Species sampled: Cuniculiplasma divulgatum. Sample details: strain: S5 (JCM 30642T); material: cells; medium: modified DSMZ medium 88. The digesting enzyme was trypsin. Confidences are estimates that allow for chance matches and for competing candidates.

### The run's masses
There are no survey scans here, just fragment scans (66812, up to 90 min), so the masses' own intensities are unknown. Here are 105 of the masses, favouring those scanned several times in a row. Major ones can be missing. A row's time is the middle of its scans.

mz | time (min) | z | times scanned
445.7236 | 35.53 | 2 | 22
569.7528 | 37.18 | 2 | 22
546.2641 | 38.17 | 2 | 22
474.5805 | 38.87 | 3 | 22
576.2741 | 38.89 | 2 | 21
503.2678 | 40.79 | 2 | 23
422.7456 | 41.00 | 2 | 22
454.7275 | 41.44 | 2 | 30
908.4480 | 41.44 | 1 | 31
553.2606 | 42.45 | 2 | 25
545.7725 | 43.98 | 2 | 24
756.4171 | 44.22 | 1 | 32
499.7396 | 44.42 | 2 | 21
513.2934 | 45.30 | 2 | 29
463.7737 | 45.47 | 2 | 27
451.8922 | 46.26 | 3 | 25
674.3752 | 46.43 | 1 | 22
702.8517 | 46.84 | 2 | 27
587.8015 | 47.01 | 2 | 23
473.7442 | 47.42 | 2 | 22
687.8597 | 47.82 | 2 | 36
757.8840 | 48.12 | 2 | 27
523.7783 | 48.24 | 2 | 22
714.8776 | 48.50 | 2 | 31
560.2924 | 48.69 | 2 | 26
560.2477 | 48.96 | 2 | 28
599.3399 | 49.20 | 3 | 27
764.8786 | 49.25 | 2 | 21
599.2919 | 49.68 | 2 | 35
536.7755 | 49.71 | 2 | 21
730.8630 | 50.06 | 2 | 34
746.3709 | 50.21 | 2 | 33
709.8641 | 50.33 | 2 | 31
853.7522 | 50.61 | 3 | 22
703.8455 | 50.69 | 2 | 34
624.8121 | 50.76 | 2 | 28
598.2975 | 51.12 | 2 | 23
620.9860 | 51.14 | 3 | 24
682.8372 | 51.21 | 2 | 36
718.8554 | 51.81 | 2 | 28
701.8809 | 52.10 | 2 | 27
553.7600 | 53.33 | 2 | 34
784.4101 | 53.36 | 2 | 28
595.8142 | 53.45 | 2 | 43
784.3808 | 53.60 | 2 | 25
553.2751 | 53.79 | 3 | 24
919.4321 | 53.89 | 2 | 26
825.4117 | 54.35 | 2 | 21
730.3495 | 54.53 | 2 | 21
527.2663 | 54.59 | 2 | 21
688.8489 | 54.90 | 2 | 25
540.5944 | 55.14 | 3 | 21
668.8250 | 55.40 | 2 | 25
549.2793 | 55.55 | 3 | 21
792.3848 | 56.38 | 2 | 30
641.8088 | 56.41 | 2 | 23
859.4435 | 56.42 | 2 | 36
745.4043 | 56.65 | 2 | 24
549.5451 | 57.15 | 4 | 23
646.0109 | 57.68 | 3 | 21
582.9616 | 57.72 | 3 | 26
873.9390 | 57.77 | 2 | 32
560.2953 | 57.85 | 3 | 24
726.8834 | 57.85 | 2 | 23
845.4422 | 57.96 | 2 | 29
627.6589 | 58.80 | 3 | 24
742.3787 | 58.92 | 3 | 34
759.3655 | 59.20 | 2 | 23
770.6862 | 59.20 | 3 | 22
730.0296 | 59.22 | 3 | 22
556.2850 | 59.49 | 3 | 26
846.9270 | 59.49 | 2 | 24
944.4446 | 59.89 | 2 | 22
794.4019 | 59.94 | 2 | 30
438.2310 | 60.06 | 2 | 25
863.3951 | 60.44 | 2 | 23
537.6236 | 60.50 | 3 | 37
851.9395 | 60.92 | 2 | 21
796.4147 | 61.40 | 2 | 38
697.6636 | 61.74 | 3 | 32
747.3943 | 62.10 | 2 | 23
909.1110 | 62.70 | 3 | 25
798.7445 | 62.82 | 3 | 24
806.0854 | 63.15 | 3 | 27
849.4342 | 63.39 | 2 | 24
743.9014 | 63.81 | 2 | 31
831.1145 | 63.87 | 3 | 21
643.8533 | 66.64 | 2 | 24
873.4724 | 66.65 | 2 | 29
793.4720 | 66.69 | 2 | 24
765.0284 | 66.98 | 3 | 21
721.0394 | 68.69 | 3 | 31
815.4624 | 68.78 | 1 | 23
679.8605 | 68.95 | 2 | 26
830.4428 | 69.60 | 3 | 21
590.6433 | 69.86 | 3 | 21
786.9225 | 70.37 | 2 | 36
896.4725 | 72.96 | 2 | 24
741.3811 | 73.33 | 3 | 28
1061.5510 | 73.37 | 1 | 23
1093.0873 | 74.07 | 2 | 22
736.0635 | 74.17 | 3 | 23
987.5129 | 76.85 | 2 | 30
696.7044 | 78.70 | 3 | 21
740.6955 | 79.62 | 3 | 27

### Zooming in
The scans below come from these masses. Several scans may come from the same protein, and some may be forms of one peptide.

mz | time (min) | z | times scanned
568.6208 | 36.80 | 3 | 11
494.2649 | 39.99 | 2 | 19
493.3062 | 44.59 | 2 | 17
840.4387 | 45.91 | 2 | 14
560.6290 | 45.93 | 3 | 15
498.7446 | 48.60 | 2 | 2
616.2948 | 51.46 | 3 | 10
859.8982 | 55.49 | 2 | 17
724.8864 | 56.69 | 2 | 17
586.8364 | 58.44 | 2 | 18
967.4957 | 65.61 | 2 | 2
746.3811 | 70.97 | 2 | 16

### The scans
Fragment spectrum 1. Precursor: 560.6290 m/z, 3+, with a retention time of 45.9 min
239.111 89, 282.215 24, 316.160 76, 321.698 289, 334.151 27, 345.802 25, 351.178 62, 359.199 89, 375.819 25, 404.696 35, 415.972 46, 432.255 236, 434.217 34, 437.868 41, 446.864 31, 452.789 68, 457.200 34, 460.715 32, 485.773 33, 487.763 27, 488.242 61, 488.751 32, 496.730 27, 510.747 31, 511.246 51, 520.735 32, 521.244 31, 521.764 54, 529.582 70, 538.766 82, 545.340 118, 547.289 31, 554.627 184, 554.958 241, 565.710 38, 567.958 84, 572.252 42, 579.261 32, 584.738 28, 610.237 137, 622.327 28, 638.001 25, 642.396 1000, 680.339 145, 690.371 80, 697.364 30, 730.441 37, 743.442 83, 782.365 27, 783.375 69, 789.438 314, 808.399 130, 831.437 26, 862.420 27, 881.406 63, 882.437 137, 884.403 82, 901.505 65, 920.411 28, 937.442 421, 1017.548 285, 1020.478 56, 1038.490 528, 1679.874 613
Annotation: 432.255 y4, 545.340 y5 +I, 642.396 y6 +P, 321.698 y6++, 743.442 y7 +T, 351.178 b3 +NVH, 680.339 b6 +TID, 808.399 b7 +Q, 404.696 b7++, 937.442 b8 +E, 1038.490 b9 +T, 334.151 b3-NH3, 434.217 b4-H2O, 547.289 b5-H2O, 920.411 b8-NH3, 460.715 b8-NH3++, 1020.478 b9-H2O, 510.747 b9-H2O++, 554.627 precursor-H2O+++, 554.958 precursor-NH3+++, 1679.874 precursor
Ranked matches:
* NVHTIDQETPISVAR | high, 99%
Protein: Inosine-5'-monophosphate dehydrogenase (guaB, A0A1N5TDJ3)

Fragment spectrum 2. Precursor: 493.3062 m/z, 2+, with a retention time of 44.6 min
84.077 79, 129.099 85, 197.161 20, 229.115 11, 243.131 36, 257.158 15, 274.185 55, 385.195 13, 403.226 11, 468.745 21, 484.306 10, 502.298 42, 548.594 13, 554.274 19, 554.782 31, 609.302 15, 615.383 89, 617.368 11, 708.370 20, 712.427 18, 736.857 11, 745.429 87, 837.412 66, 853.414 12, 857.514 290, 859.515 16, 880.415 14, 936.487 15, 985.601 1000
Annotation: 274.185 y2 +VR, 403.226 y3 +E, 502.298 y4 +V, 615.383 y5 +I, 857.514 y7 +LE, 484.306 b4, 712.427 b6 +VE, 257.158 y2-NH3, 985.601 precursor
Ranked matches:
* KLEIVEVR | high, 99%
Protein: Large ribosomal subunit protein eL42 (rpl44e, A0A1N5VVL8)

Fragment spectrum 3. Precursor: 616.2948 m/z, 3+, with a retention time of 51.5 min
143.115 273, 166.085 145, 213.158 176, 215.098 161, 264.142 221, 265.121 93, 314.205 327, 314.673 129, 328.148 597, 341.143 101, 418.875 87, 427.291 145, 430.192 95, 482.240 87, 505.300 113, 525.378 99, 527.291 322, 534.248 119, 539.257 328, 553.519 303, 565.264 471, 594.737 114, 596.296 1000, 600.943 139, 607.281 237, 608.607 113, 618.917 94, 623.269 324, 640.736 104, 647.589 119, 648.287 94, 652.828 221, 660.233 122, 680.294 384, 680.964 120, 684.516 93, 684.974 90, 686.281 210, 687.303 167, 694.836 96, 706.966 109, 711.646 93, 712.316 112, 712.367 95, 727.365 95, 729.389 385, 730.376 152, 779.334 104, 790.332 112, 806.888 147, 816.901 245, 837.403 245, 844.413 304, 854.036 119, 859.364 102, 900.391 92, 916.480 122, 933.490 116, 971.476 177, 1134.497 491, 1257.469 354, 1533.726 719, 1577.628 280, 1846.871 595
Annotation: 729.389 y6, 844.413 y7 +D, 1533.726 y13, 816.901 y14++ +V, 215.098 b2 +DV, 712.367 y6-NH3, 1846.871 precursor
Ranked matches:
* DVVFAEDNIDPEEARK | fairly high, 90%
Protein: Inosine-5'-monophosphate dehydrogenase (guaB, A0A1N5TDJ3)

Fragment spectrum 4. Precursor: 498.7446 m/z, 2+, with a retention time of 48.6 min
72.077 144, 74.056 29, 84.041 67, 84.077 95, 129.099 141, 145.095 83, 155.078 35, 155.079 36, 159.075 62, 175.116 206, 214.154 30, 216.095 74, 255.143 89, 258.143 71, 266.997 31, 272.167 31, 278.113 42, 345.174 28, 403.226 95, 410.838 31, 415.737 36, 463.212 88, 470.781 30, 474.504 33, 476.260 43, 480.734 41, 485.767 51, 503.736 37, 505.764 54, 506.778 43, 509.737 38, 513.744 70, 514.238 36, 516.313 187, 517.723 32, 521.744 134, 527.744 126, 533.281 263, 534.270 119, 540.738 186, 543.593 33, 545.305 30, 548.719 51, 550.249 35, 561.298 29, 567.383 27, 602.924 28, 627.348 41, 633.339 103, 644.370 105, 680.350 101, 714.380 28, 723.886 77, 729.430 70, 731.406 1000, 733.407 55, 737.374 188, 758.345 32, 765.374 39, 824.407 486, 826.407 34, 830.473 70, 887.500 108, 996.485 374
Annotation: 175.116 y1 +R, 272.167 y2 +P, 476.260 y4 +GF, 533.281 y5 +G, 680.350 y6 +F, 737.374 y7 +G, 824.407 y8 +S, 255.143 y2-NH3, 155.079 b2-H2O, 145.095 a2, 996.485 precursor
Ranked matches:
* ATSGFGGFPR | high, 99%
Protein: Large ribosomal subunit protein eL42 (rpl44e, A0A1N5VVL8)

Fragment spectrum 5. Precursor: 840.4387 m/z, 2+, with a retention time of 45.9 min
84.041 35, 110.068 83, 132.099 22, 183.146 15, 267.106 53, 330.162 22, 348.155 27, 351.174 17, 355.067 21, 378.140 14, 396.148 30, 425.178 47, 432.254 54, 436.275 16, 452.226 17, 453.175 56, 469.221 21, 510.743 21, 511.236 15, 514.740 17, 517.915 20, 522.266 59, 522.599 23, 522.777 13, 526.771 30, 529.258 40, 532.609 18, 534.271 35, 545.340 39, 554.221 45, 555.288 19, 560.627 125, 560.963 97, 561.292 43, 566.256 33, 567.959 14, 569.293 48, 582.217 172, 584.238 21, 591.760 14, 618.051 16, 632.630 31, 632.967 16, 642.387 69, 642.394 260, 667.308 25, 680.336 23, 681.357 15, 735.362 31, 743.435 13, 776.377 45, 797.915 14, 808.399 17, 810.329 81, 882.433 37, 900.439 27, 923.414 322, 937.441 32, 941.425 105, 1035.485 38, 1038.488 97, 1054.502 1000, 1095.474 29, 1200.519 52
The same neutral mass as scan 1, at another charge and at about the same time. The peaks in common include that scan's b6, b7, b8, b9, y4, y5, y6 and y7.
Annotation: 432.254 y4, 545.340 y5 +I, 642.394 y6 +P, 743.435 y7 +T, 351.174 b3 +NVH, 452.226 b4 +T, 680.336 b6 +ID, 808.399 b7 +Q, 937.441 b8 +E, 469.221 b8++, 1038.488 b9 +T, 510.743 b9-H2O++, 511.236 b9-NH3++
Ranked matches:
* NVHTIDQETPISVAR | high, 99%
Protein: Inosine-5'-monophosphate dehydrogenase (guaB, A0A1N5TDJ3)

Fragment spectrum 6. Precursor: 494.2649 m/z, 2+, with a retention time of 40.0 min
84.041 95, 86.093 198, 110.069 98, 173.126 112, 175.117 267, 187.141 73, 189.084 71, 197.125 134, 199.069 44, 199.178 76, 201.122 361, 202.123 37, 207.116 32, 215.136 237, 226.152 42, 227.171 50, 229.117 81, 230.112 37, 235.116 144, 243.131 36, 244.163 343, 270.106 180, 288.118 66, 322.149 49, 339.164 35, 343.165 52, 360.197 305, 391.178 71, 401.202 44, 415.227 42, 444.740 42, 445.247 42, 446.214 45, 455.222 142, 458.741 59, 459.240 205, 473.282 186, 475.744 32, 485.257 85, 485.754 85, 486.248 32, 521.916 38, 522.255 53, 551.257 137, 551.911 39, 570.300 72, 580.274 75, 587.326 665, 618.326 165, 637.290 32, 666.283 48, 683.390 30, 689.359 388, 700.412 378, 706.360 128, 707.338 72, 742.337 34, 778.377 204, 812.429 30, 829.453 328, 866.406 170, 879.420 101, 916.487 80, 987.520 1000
Annotation: 175.117 y1 +R, 360.197 y3 +GQ, 473.282 y4 +L, 587.326 y5 +N, 700.412 y6 +L, 829.453 y7 +E, 415.227 y7++, 916.487 y8 +S, 458.741 y8++, 288.118 b3 +ASE, 401.202 b4 +L, 570.300 y5-NH3, 683.390 y6-NH3, 812.429 y7-NH3, 270.106 b3-H2O, 485.257 precursor-H2O++, 485.754 precursor-NH3++, 987.520 precursor, 86.093 immonium L/I
Ranked matches:
* ASELNLGQR | high, 99%
Protein: Large ribosomal subunit protein eL42 (rpl44e, A0A1N5VVL8)

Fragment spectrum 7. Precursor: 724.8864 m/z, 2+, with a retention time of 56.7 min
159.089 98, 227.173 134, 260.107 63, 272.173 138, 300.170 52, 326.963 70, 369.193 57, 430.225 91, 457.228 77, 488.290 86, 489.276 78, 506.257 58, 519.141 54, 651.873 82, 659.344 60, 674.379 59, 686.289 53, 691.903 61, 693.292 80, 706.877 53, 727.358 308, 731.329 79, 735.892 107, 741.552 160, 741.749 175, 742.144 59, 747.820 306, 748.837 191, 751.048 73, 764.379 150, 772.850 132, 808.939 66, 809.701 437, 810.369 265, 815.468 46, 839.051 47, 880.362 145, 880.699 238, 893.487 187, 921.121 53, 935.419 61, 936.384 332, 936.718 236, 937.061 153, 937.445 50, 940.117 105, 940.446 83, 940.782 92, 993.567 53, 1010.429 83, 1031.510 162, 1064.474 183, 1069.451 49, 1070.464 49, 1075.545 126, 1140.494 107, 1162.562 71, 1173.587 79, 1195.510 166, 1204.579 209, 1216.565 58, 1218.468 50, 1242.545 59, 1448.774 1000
Annotation: 489.276 y5, 893.487 y8 +YQL, 457.228 b4, 1448.774 precursor
Ranked matches:
* VEEVVYQLSGGIR | fairly high, 90%
Protein: Inosine-5'-monophosphate dehydrogenase (guaB, A0A1N5TDJ3)

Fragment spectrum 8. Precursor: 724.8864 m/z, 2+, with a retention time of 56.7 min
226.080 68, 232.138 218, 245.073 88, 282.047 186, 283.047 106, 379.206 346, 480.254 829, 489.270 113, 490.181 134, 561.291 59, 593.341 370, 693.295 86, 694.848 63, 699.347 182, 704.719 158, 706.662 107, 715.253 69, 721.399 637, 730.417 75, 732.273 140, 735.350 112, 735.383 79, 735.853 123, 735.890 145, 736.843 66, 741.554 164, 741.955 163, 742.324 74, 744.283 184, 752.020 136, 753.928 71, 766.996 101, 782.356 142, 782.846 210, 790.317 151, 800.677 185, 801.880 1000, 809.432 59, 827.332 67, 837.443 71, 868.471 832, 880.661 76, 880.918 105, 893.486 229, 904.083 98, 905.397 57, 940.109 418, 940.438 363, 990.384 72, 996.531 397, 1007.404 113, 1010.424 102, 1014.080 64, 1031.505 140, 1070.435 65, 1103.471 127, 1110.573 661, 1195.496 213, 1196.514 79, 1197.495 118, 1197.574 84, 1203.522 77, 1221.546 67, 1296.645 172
Annotation: 489.270 y5, 730.417 y7 +QL, 893.486 y8 +Y
Ranked matches:
* VEEVVYQLSGGIR | fairly high, 90%
Protein: Inosine-5'-monophosphate dehydrogenase (guaB, A0A1N5TDJ3)

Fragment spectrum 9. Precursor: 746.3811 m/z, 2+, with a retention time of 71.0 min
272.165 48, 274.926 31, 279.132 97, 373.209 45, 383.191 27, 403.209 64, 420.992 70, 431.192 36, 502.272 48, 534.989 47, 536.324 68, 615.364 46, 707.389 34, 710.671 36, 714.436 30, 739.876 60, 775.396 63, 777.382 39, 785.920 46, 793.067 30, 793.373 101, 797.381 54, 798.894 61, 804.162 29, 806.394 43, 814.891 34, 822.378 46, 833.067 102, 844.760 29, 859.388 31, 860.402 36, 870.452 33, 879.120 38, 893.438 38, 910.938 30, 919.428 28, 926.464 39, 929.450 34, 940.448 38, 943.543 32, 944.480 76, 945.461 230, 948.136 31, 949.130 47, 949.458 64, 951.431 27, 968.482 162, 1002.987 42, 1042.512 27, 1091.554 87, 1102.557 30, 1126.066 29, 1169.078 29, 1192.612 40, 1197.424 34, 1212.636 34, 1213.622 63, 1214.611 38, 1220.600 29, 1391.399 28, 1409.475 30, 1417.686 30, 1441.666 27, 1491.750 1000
Annotation: 403.209 y3 +MPR, 502.272 y4 +V, 615.364 y5 +L, 714.436 y6 +V, 944.480 y8 +DD, 1091.554 y9 +F, 1192.612 y10 +T, 1220.600 b11, 926.464 y8-H2O, 383.191 b4-H2O, 859.388 b8-H2O, 272.165 a3, 1491.750 precursor
Ranked matches:
* EGLTFDDVLVMPR | fairly high, 90%
Protein: Inosine-5'-monophosphate dehydrogenase (guaB, A0A1N5TDJ3)

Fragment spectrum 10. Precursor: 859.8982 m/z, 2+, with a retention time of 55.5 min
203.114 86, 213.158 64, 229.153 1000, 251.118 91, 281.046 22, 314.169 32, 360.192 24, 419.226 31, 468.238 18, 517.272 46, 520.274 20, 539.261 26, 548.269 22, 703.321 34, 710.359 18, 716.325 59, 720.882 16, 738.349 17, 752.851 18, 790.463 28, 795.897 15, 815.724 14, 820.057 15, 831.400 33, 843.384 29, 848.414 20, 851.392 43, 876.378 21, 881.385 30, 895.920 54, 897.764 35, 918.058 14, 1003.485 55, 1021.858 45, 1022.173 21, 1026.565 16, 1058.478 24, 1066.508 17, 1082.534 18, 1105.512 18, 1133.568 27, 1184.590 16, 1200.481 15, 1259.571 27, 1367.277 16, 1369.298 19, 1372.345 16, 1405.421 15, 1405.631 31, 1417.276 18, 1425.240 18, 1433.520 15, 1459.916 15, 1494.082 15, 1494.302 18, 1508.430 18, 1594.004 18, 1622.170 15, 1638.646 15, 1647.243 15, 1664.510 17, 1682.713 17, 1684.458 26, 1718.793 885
Relative to scan 3, this peptide measures about 128.08 Da lighter. Moved by the same mass, divided by the ion's charge: that scan's y7 to 716.325 (y6 here), y13 to 1405.631 (y12 here), y14++ to 752.851 (y13++ here).
Annotation: 716.325 y6, 1058.478 y9 +DNI, 1405.631 y12 +FAE, 703.321 y12++, 752.851 y13++ +V, 314.169 b3 +DVV, 1003.485 b9, 851.392 precursor-NH3++, 1718.793 precursor
Ranked matches:
* DVVFAEDNIDPEEAR | fairly high, 90%
Protein: Inosine-5'-monophosphate dehydrogenase (guaB, A0A1N5TDJ3)

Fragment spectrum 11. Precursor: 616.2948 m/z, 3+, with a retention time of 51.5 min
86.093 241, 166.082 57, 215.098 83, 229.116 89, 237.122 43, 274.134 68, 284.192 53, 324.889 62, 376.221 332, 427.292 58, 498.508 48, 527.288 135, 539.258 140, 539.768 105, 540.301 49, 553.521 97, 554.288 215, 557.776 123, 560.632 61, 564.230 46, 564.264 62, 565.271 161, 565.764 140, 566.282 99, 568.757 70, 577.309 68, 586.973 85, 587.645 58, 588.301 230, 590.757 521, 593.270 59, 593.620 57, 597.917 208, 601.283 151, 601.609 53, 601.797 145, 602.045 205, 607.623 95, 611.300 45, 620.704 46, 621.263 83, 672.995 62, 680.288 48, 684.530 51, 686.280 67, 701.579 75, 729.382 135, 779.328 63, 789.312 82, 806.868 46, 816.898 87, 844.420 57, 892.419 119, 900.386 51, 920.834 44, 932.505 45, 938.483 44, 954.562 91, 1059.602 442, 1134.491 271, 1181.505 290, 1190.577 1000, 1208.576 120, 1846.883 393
Same precursor as scan 3 and at about the same time. Shared peaks include scan 3's b2, y6, y7 and y14++.
Annotation: 729.382 y6, 844.420 y7 +D, 816.898 y14++, 215.098 b2 +DV, 1846.883 precursor
Ranked matches:
* DVVFAEDNIDPEEARK | low, 60%
Protein: Inosine-5'-monophosphate dehydrogenase (guaB, A0A1N5TDJ3), if the peptide is right

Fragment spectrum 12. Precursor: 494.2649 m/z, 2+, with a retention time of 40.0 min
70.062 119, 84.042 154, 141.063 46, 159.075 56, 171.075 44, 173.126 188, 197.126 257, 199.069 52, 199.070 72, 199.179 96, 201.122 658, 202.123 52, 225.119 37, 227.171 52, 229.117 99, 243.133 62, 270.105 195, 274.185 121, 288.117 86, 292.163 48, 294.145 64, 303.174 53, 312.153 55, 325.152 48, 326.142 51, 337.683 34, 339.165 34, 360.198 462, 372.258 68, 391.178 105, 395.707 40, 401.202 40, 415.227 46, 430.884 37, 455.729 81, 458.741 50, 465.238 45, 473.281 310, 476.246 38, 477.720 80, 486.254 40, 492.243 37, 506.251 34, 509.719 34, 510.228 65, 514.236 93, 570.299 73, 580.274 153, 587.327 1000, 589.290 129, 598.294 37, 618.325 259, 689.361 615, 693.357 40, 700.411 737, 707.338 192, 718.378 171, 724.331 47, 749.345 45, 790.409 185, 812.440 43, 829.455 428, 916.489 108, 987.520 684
Same precursor as scan 6 and at about the same time. Recurring here: scan 6's y3, y4, y5, y6, y7, y7++, y8 and y8++.
Annotation: 303.174 y2 +QR, 360.198 y3 +G, 473.281 y4 +L, 587.327 y5 +N, 700.411 y6 +L, 829.455 y7 +E, 415.227 y7++, 916.489 y8 +S, 458.741 y8++, 159.075 b2 +AS, 288.117 b3 +E, 401.202 b4 +L, 570.299 y5-NH3, 812.440 y7-NH3, 141.063 b2-H2O, 270.105 b3-H2O, 987.520 precursor
Ranked matches:
* ASELNLGQR | high, 99%
Protein: Large ribosomal subunit protein eL42 (rpl44e, A0A1N5VVL8)

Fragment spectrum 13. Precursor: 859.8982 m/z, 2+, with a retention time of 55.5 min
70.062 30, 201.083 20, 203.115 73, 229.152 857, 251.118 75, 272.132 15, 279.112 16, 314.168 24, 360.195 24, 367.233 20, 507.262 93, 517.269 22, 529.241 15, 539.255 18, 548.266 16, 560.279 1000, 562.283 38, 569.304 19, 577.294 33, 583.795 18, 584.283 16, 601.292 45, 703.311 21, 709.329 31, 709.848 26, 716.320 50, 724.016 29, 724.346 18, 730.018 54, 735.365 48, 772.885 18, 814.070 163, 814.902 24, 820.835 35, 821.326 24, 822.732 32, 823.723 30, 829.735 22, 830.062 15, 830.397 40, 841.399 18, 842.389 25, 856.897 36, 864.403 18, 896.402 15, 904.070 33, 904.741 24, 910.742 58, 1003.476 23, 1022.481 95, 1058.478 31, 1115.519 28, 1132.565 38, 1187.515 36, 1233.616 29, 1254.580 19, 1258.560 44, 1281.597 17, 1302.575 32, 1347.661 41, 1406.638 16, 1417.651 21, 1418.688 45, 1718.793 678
The same precursor as scan 10 and at about the same time. Shared peaks include that scan's b3, b9, y6, y9 and y12++.
Annotation: 601.292 y5, 716.320 y6 +D, 1058.478 y9 +DNI, 1187.515 y10 +E, 1258.560 y11 +A, 703.311 y12++ +F, 314.168 b3 +DVV, 1003.476 b9, 1718.793 precursor
Ranked matches:
* DVVFAEDNIDPEEAR | fairly high, 90%
Protein: Inosine-5'-monophosphate dehydrogenase (guaB, A0A1N5TDJ3)

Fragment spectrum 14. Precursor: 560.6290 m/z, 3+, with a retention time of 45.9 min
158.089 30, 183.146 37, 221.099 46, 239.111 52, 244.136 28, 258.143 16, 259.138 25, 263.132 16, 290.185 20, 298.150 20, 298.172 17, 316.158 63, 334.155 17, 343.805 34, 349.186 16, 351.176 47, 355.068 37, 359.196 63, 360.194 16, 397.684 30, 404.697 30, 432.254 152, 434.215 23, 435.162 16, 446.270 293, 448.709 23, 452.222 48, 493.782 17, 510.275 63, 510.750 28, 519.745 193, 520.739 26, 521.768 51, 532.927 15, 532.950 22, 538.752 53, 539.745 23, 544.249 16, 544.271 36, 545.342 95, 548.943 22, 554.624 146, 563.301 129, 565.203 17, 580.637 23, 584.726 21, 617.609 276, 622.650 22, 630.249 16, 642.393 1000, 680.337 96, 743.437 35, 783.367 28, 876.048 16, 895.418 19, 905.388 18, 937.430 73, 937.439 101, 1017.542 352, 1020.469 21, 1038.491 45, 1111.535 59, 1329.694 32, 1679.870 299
The same precursor as scan 1 and at about the same time. The peaks in common include scan 1's b6, b7++, b8, b9, y4, y5, y6 and y7.
Annotation: 432.254 y4, 545.342 y5 +I, 642.393 y6 +P, 743.437 y7 +T, 1329.694 y12, 351.176 b3 +NVH, 452.222 b4 +T, 680.337 b6 +ID, 404.697 b7++ +Q, 937.439 b8 +E, 1038.491 b9 +T, 519.745 b9++, 334.155 b3-NH3, 434.215 b4-H2O, 1020.469 b9-H2O, 510.750 b9-H2O++, 554.624 precursor-H2O+++, 1679.870 precursor, 239.111 internal HT, 258.143 internal SVA
Ranked matches:
* NVHTIDQETPISVAR | high, 99%
Protein: Inosine-5'-monophosphate dehydrogenase (guaB, A0A1N5TDJ3)

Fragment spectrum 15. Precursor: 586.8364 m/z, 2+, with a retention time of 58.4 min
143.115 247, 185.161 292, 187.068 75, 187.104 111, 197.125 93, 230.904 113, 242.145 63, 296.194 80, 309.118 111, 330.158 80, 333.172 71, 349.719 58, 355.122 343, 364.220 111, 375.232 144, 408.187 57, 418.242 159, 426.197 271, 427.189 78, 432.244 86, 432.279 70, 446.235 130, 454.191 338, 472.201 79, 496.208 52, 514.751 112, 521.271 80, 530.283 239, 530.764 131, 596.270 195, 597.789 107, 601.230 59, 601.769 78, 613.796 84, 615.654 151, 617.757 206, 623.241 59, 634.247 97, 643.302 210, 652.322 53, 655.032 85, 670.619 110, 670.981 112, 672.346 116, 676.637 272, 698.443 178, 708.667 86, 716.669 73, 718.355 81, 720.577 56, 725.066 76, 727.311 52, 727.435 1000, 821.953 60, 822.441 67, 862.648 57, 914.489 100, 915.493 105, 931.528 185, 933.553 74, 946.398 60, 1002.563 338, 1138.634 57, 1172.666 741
Annotation: 333.172 y3 +GEK, 432.244 y4 +V, 727.435 y7 +PVV, 364.220 y7++, 931.528 y9 +GF, 1002.563 y10 +A, 446.235 b5, 914.489 y9-NH3, 418.242 a5, 1172.666 precursor, 296.194 internal PVV, 915.493 y9-NH3 13C
Ranked matches:
* GIAGFPVVVGEK | fairly high, 90%
Protein: Inosine-5'-monophosphate dehydrogenase (guaB, A0A1N5TDJ3)

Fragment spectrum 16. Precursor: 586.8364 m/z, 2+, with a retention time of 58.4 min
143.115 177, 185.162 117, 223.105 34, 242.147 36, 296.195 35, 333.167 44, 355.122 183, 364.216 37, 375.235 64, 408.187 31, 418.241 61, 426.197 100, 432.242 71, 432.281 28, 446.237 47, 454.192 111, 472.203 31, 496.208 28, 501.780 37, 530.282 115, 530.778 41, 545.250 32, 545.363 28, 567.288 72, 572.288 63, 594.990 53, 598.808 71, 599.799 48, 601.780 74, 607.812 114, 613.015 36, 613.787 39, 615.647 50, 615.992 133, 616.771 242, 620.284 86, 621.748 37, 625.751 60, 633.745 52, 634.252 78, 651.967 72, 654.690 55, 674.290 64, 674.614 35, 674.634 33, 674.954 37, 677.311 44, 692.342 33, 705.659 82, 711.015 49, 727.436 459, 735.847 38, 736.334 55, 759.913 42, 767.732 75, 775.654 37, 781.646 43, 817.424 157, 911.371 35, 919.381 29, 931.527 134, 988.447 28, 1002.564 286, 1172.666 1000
Same precursor as scan 15 and at about the same time. The peaks in common include scan 15's b5, y4, y7, y7++, y9 and y10.
Annotation: 432.242 y4, 727.436 y7 +PVV, 364.216 y7++, 931.527 y9 +GF, 1002.564 y10 +A, 501.780 y10++, 242.147 b3 +GIA, 446.237 b5 +GF, 143.115 a2, 418.241 a5, 1172.666 precursor
Ranked matches:
* GIAGFPVVVGEK | fairly high, 90%
Protein: Inosine-5'-monophosphate dehydrogenase (guaB, A0A1N5TDJ3)

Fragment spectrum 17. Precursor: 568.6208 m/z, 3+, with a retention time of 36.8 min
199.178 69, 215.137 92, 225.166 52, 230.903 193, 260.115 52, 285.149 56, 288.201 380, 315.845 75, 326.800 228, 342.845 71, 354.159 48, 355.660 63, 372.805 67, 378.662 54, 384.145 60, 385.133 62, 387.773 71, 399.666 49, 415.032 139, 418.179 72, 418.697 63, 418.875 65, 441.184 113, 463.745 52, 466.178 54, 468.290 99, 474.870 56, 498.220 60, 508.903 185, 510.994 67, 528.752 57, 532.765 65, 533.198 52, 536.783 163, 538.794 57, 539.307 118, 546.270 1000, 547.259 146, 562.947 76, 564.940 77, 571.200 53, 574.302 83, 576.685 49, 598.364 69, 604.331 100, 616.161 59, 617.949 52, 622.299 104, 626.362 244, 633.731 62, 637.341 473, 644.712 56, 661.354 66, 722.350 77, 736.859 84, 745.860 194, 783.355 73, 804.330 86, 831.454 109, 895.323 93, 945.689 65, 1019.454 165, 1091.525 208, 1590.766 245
Annotation: 288.201 y2 +IR, 637.341 y5 +PHD, 1091.525 y9, 546.270 y9++, 1590.766 y14, 215.137 b2 +IT, 736.859 y13-NH3++, 562.947 precursor-NH3+++
Ranked matches:
* ITNNGLTESHPHDIR | fairly high, 90%
Protein: Inosine-5'-monophosphate dehydrogenase (guaB, A0A1N5TDJ3)

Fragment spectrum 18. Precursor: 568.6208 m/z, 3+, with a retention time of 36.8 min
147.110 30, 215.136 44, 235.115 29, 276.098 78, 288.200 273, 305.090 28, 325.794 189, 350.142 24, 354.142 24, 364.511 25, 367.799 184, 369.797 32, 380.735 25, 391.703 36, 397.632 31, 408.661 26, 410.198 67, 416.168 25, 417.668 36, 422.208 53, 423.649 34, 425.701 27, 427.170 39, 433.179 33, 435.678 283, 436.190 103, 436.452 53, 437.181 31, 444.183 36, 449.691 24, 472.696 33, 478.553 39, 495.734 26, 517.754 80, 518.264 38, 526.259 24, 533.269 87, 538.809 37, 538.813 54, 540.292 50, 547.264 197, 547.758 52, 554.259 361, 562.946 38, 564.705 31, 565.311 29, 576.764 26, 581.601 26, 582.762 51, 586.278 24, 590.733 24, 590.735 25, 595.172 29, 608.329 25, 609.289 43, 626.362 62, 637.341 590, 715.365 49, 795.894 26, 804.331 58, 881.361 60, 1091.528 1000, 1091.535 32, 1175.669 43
The same precursor as scan 17 and at about the same time. Shared peaks include scan 17's b2, y2, y5 and y9.
Annotation: 288.200 y2 +IR, 540.292 y4 +HD, 637.341 y5 +P, 495.734 y8++ +ESH, 1091.528 y9 +T, 795.894 y14++, 215.136 b2 +IT, 422.208 y7-H2O++, 562.946 precursor-NH3+++, 354.142 internal ESH
Ranked matches:
* ITNNGLTESHPHDIR | high, 99%
Protein: Inosine-5'-monophosphate dehydrogenase (guaB, A0A1N5TDJ3)

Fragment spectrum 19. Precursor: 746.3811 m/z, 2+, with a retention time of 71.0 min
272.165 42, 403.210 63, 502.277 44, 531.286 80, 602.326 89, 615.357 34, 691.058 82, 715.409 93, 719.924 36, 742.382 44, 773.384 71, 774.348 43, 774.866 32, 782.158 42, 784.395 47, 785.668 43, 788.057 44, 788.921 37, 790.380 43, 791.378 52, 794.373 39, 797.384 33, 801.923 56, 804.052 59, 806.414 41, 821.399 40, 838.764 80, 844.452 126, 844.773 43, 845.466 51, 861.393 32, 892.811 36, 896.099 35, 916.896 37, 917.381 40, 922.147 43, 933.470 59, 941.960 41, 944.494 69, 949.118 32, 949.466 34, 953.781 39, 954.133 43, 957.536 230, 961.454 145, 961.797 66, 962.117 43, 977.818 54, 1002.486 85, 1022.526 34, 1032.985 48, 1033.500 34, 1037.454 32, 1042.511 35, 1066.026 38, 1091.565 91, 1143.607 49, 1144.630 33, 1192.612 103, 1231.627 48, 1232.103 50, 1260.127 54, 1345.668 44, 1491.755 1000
The same precursor as scan 9 and at about the same time. Recurring here: scan 9's y3, y4, y5, y8, y9 and y10.
Annotation: 403.210 y3 +MPR, 502.277 y4 +V, 615.357 y5 +L, 944.494 y8 +DDV, 1091.565 y9 +F, 1192.612 y10 +T, 1345.668 y12-NH3, 272.165 a3, 1491.755 precursor
Ranked matches:
* EGLTFDDVLVMPR | fairly high, 90%
Protein: Inosine-5'-monophosphate dehydrogenase (guaB, A0A1N5TDJ3)

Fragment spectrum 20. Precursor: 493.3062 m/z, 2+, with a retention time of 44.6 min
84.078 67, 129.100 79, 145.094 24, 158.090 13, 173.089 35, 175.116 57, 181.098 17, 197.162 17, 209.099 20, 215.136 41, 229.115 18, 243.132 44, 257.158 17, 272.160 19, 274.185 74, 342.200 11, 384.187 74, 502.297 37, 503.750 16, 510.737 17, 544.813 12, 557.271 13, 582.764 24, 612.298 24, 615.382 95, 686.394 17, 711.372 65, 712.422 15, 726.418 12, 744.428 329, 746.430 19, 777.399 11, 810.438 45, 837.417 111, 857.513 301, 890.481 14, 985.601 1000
The same precursor as scan 2 and at about the same time. Shared peaks include scan 2's b6, y2, y4, y5 and y7.
Annotation: 175.116 y1 +R, 274.185 y2 +V, 502.297 y4 +VE, 615.382 y5 +I, 744.428 y6 +E, 857.513 y7 +L, 712.422 b6, 158.090 y1-NH3, 257.158 y2-NH3, 726.418 y6-H2O, 985.601 precursor, 342.200 internal EIV
Ranked matches:
* KLEIVEVR | high, 99%
Protein: Large ribosomal subunit protein eL42 (rpl44e, A0A1N5VVL8)

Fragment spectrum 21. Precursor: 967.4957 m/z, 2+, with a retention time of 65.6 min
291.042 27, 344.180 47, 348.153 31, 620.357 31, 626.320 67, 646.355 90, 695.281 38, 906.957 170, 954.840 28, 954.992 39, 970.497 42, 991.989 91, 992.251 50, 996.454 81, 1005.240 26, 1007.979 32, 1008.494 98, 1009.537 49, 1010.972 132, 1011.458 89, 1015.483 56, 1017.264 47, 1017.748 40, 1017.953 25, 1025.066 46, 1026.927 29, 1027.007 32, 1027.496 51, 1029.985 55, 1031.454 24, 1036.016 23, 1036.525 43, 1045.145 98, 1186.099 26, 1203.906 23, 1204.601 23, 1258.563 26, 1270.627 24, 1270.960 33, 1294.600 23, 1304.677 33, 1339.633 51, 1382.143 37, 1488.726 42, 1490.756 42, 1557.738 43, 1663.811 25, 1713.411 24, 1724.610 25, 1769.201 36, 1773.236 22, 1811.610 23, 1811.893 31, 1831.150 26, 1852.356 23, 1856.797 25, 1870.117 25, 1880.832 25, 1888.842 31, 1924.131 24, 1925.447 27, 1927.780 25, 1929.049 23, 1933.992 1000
Annotation: 1304.677 y13, 1490.756 y15 +SV, 1933.992 precursor
Ranked matches:
* GC[Carbamidomethyl]LISVASASILSENVEGK | low, 60%
Protein: FeS cluster assembly scaffold protein NifU (CPM_0644, A0A1N5TRW7), if the peptide is right

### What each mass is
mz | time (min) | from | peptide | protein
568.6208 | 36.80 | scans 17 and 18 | ITNNGLTESHPHDIR | guaB
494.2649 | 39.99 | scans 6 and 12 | ASELNLGQR | rpl44e
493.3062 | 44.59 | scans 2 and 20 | KLEIVEVR | rpl44e
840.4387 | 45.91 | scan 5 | NVHTIDQETPISVAR | guaB
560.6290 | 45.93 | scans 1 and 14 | NVHTIDQETPISVAR | guaB
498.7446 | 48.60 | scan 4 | ATSGFGGFPR | rpl44e
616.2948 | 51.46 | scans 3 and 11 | DVVFAEDNIDPEEARK | guaB
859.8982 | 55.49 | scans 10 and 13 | DVVFAEDNIDPEEAR | guaB
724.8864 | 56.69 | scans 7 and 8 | VEEVVYQLSGGIR | guaB
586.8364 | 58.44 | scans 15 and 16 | GIAGFPVVVGEK | guaB
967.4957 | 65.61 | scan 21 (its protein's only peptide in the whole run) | GC[Carbamidomethyl]LISVASASILSENVEGK (uncertain) | FeS cluster assembly scaffold protein NifU (A0A1N5TRW7), if the peptide is right (rests on one peptide)
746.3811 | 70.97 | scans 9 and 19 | EGLTFDDVLVMPR | guaB

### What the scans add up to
- Scans 1, 3, 5, 7, 8, 9, 10, 13, 14, 15, 16, 17, 18 and 19: 7 peptides of Inosine-5'-monophosphate dehydrogenase (guaB, A0A1N5TDJ3). These scans cover residues 11-23, 100-114, 121-132, 159-174, 422-434 and 457-471 of its 484 residues. Scan 11 may belong here too.
- Scans 2, 4, 6, 12 and 20: 3 peptides of Large ribosomal subunit protein eL42 (rpl44e, A0A1N5VVL8). These scans cover residues 30-38, 43-52 and 87-94 of its 94 residues.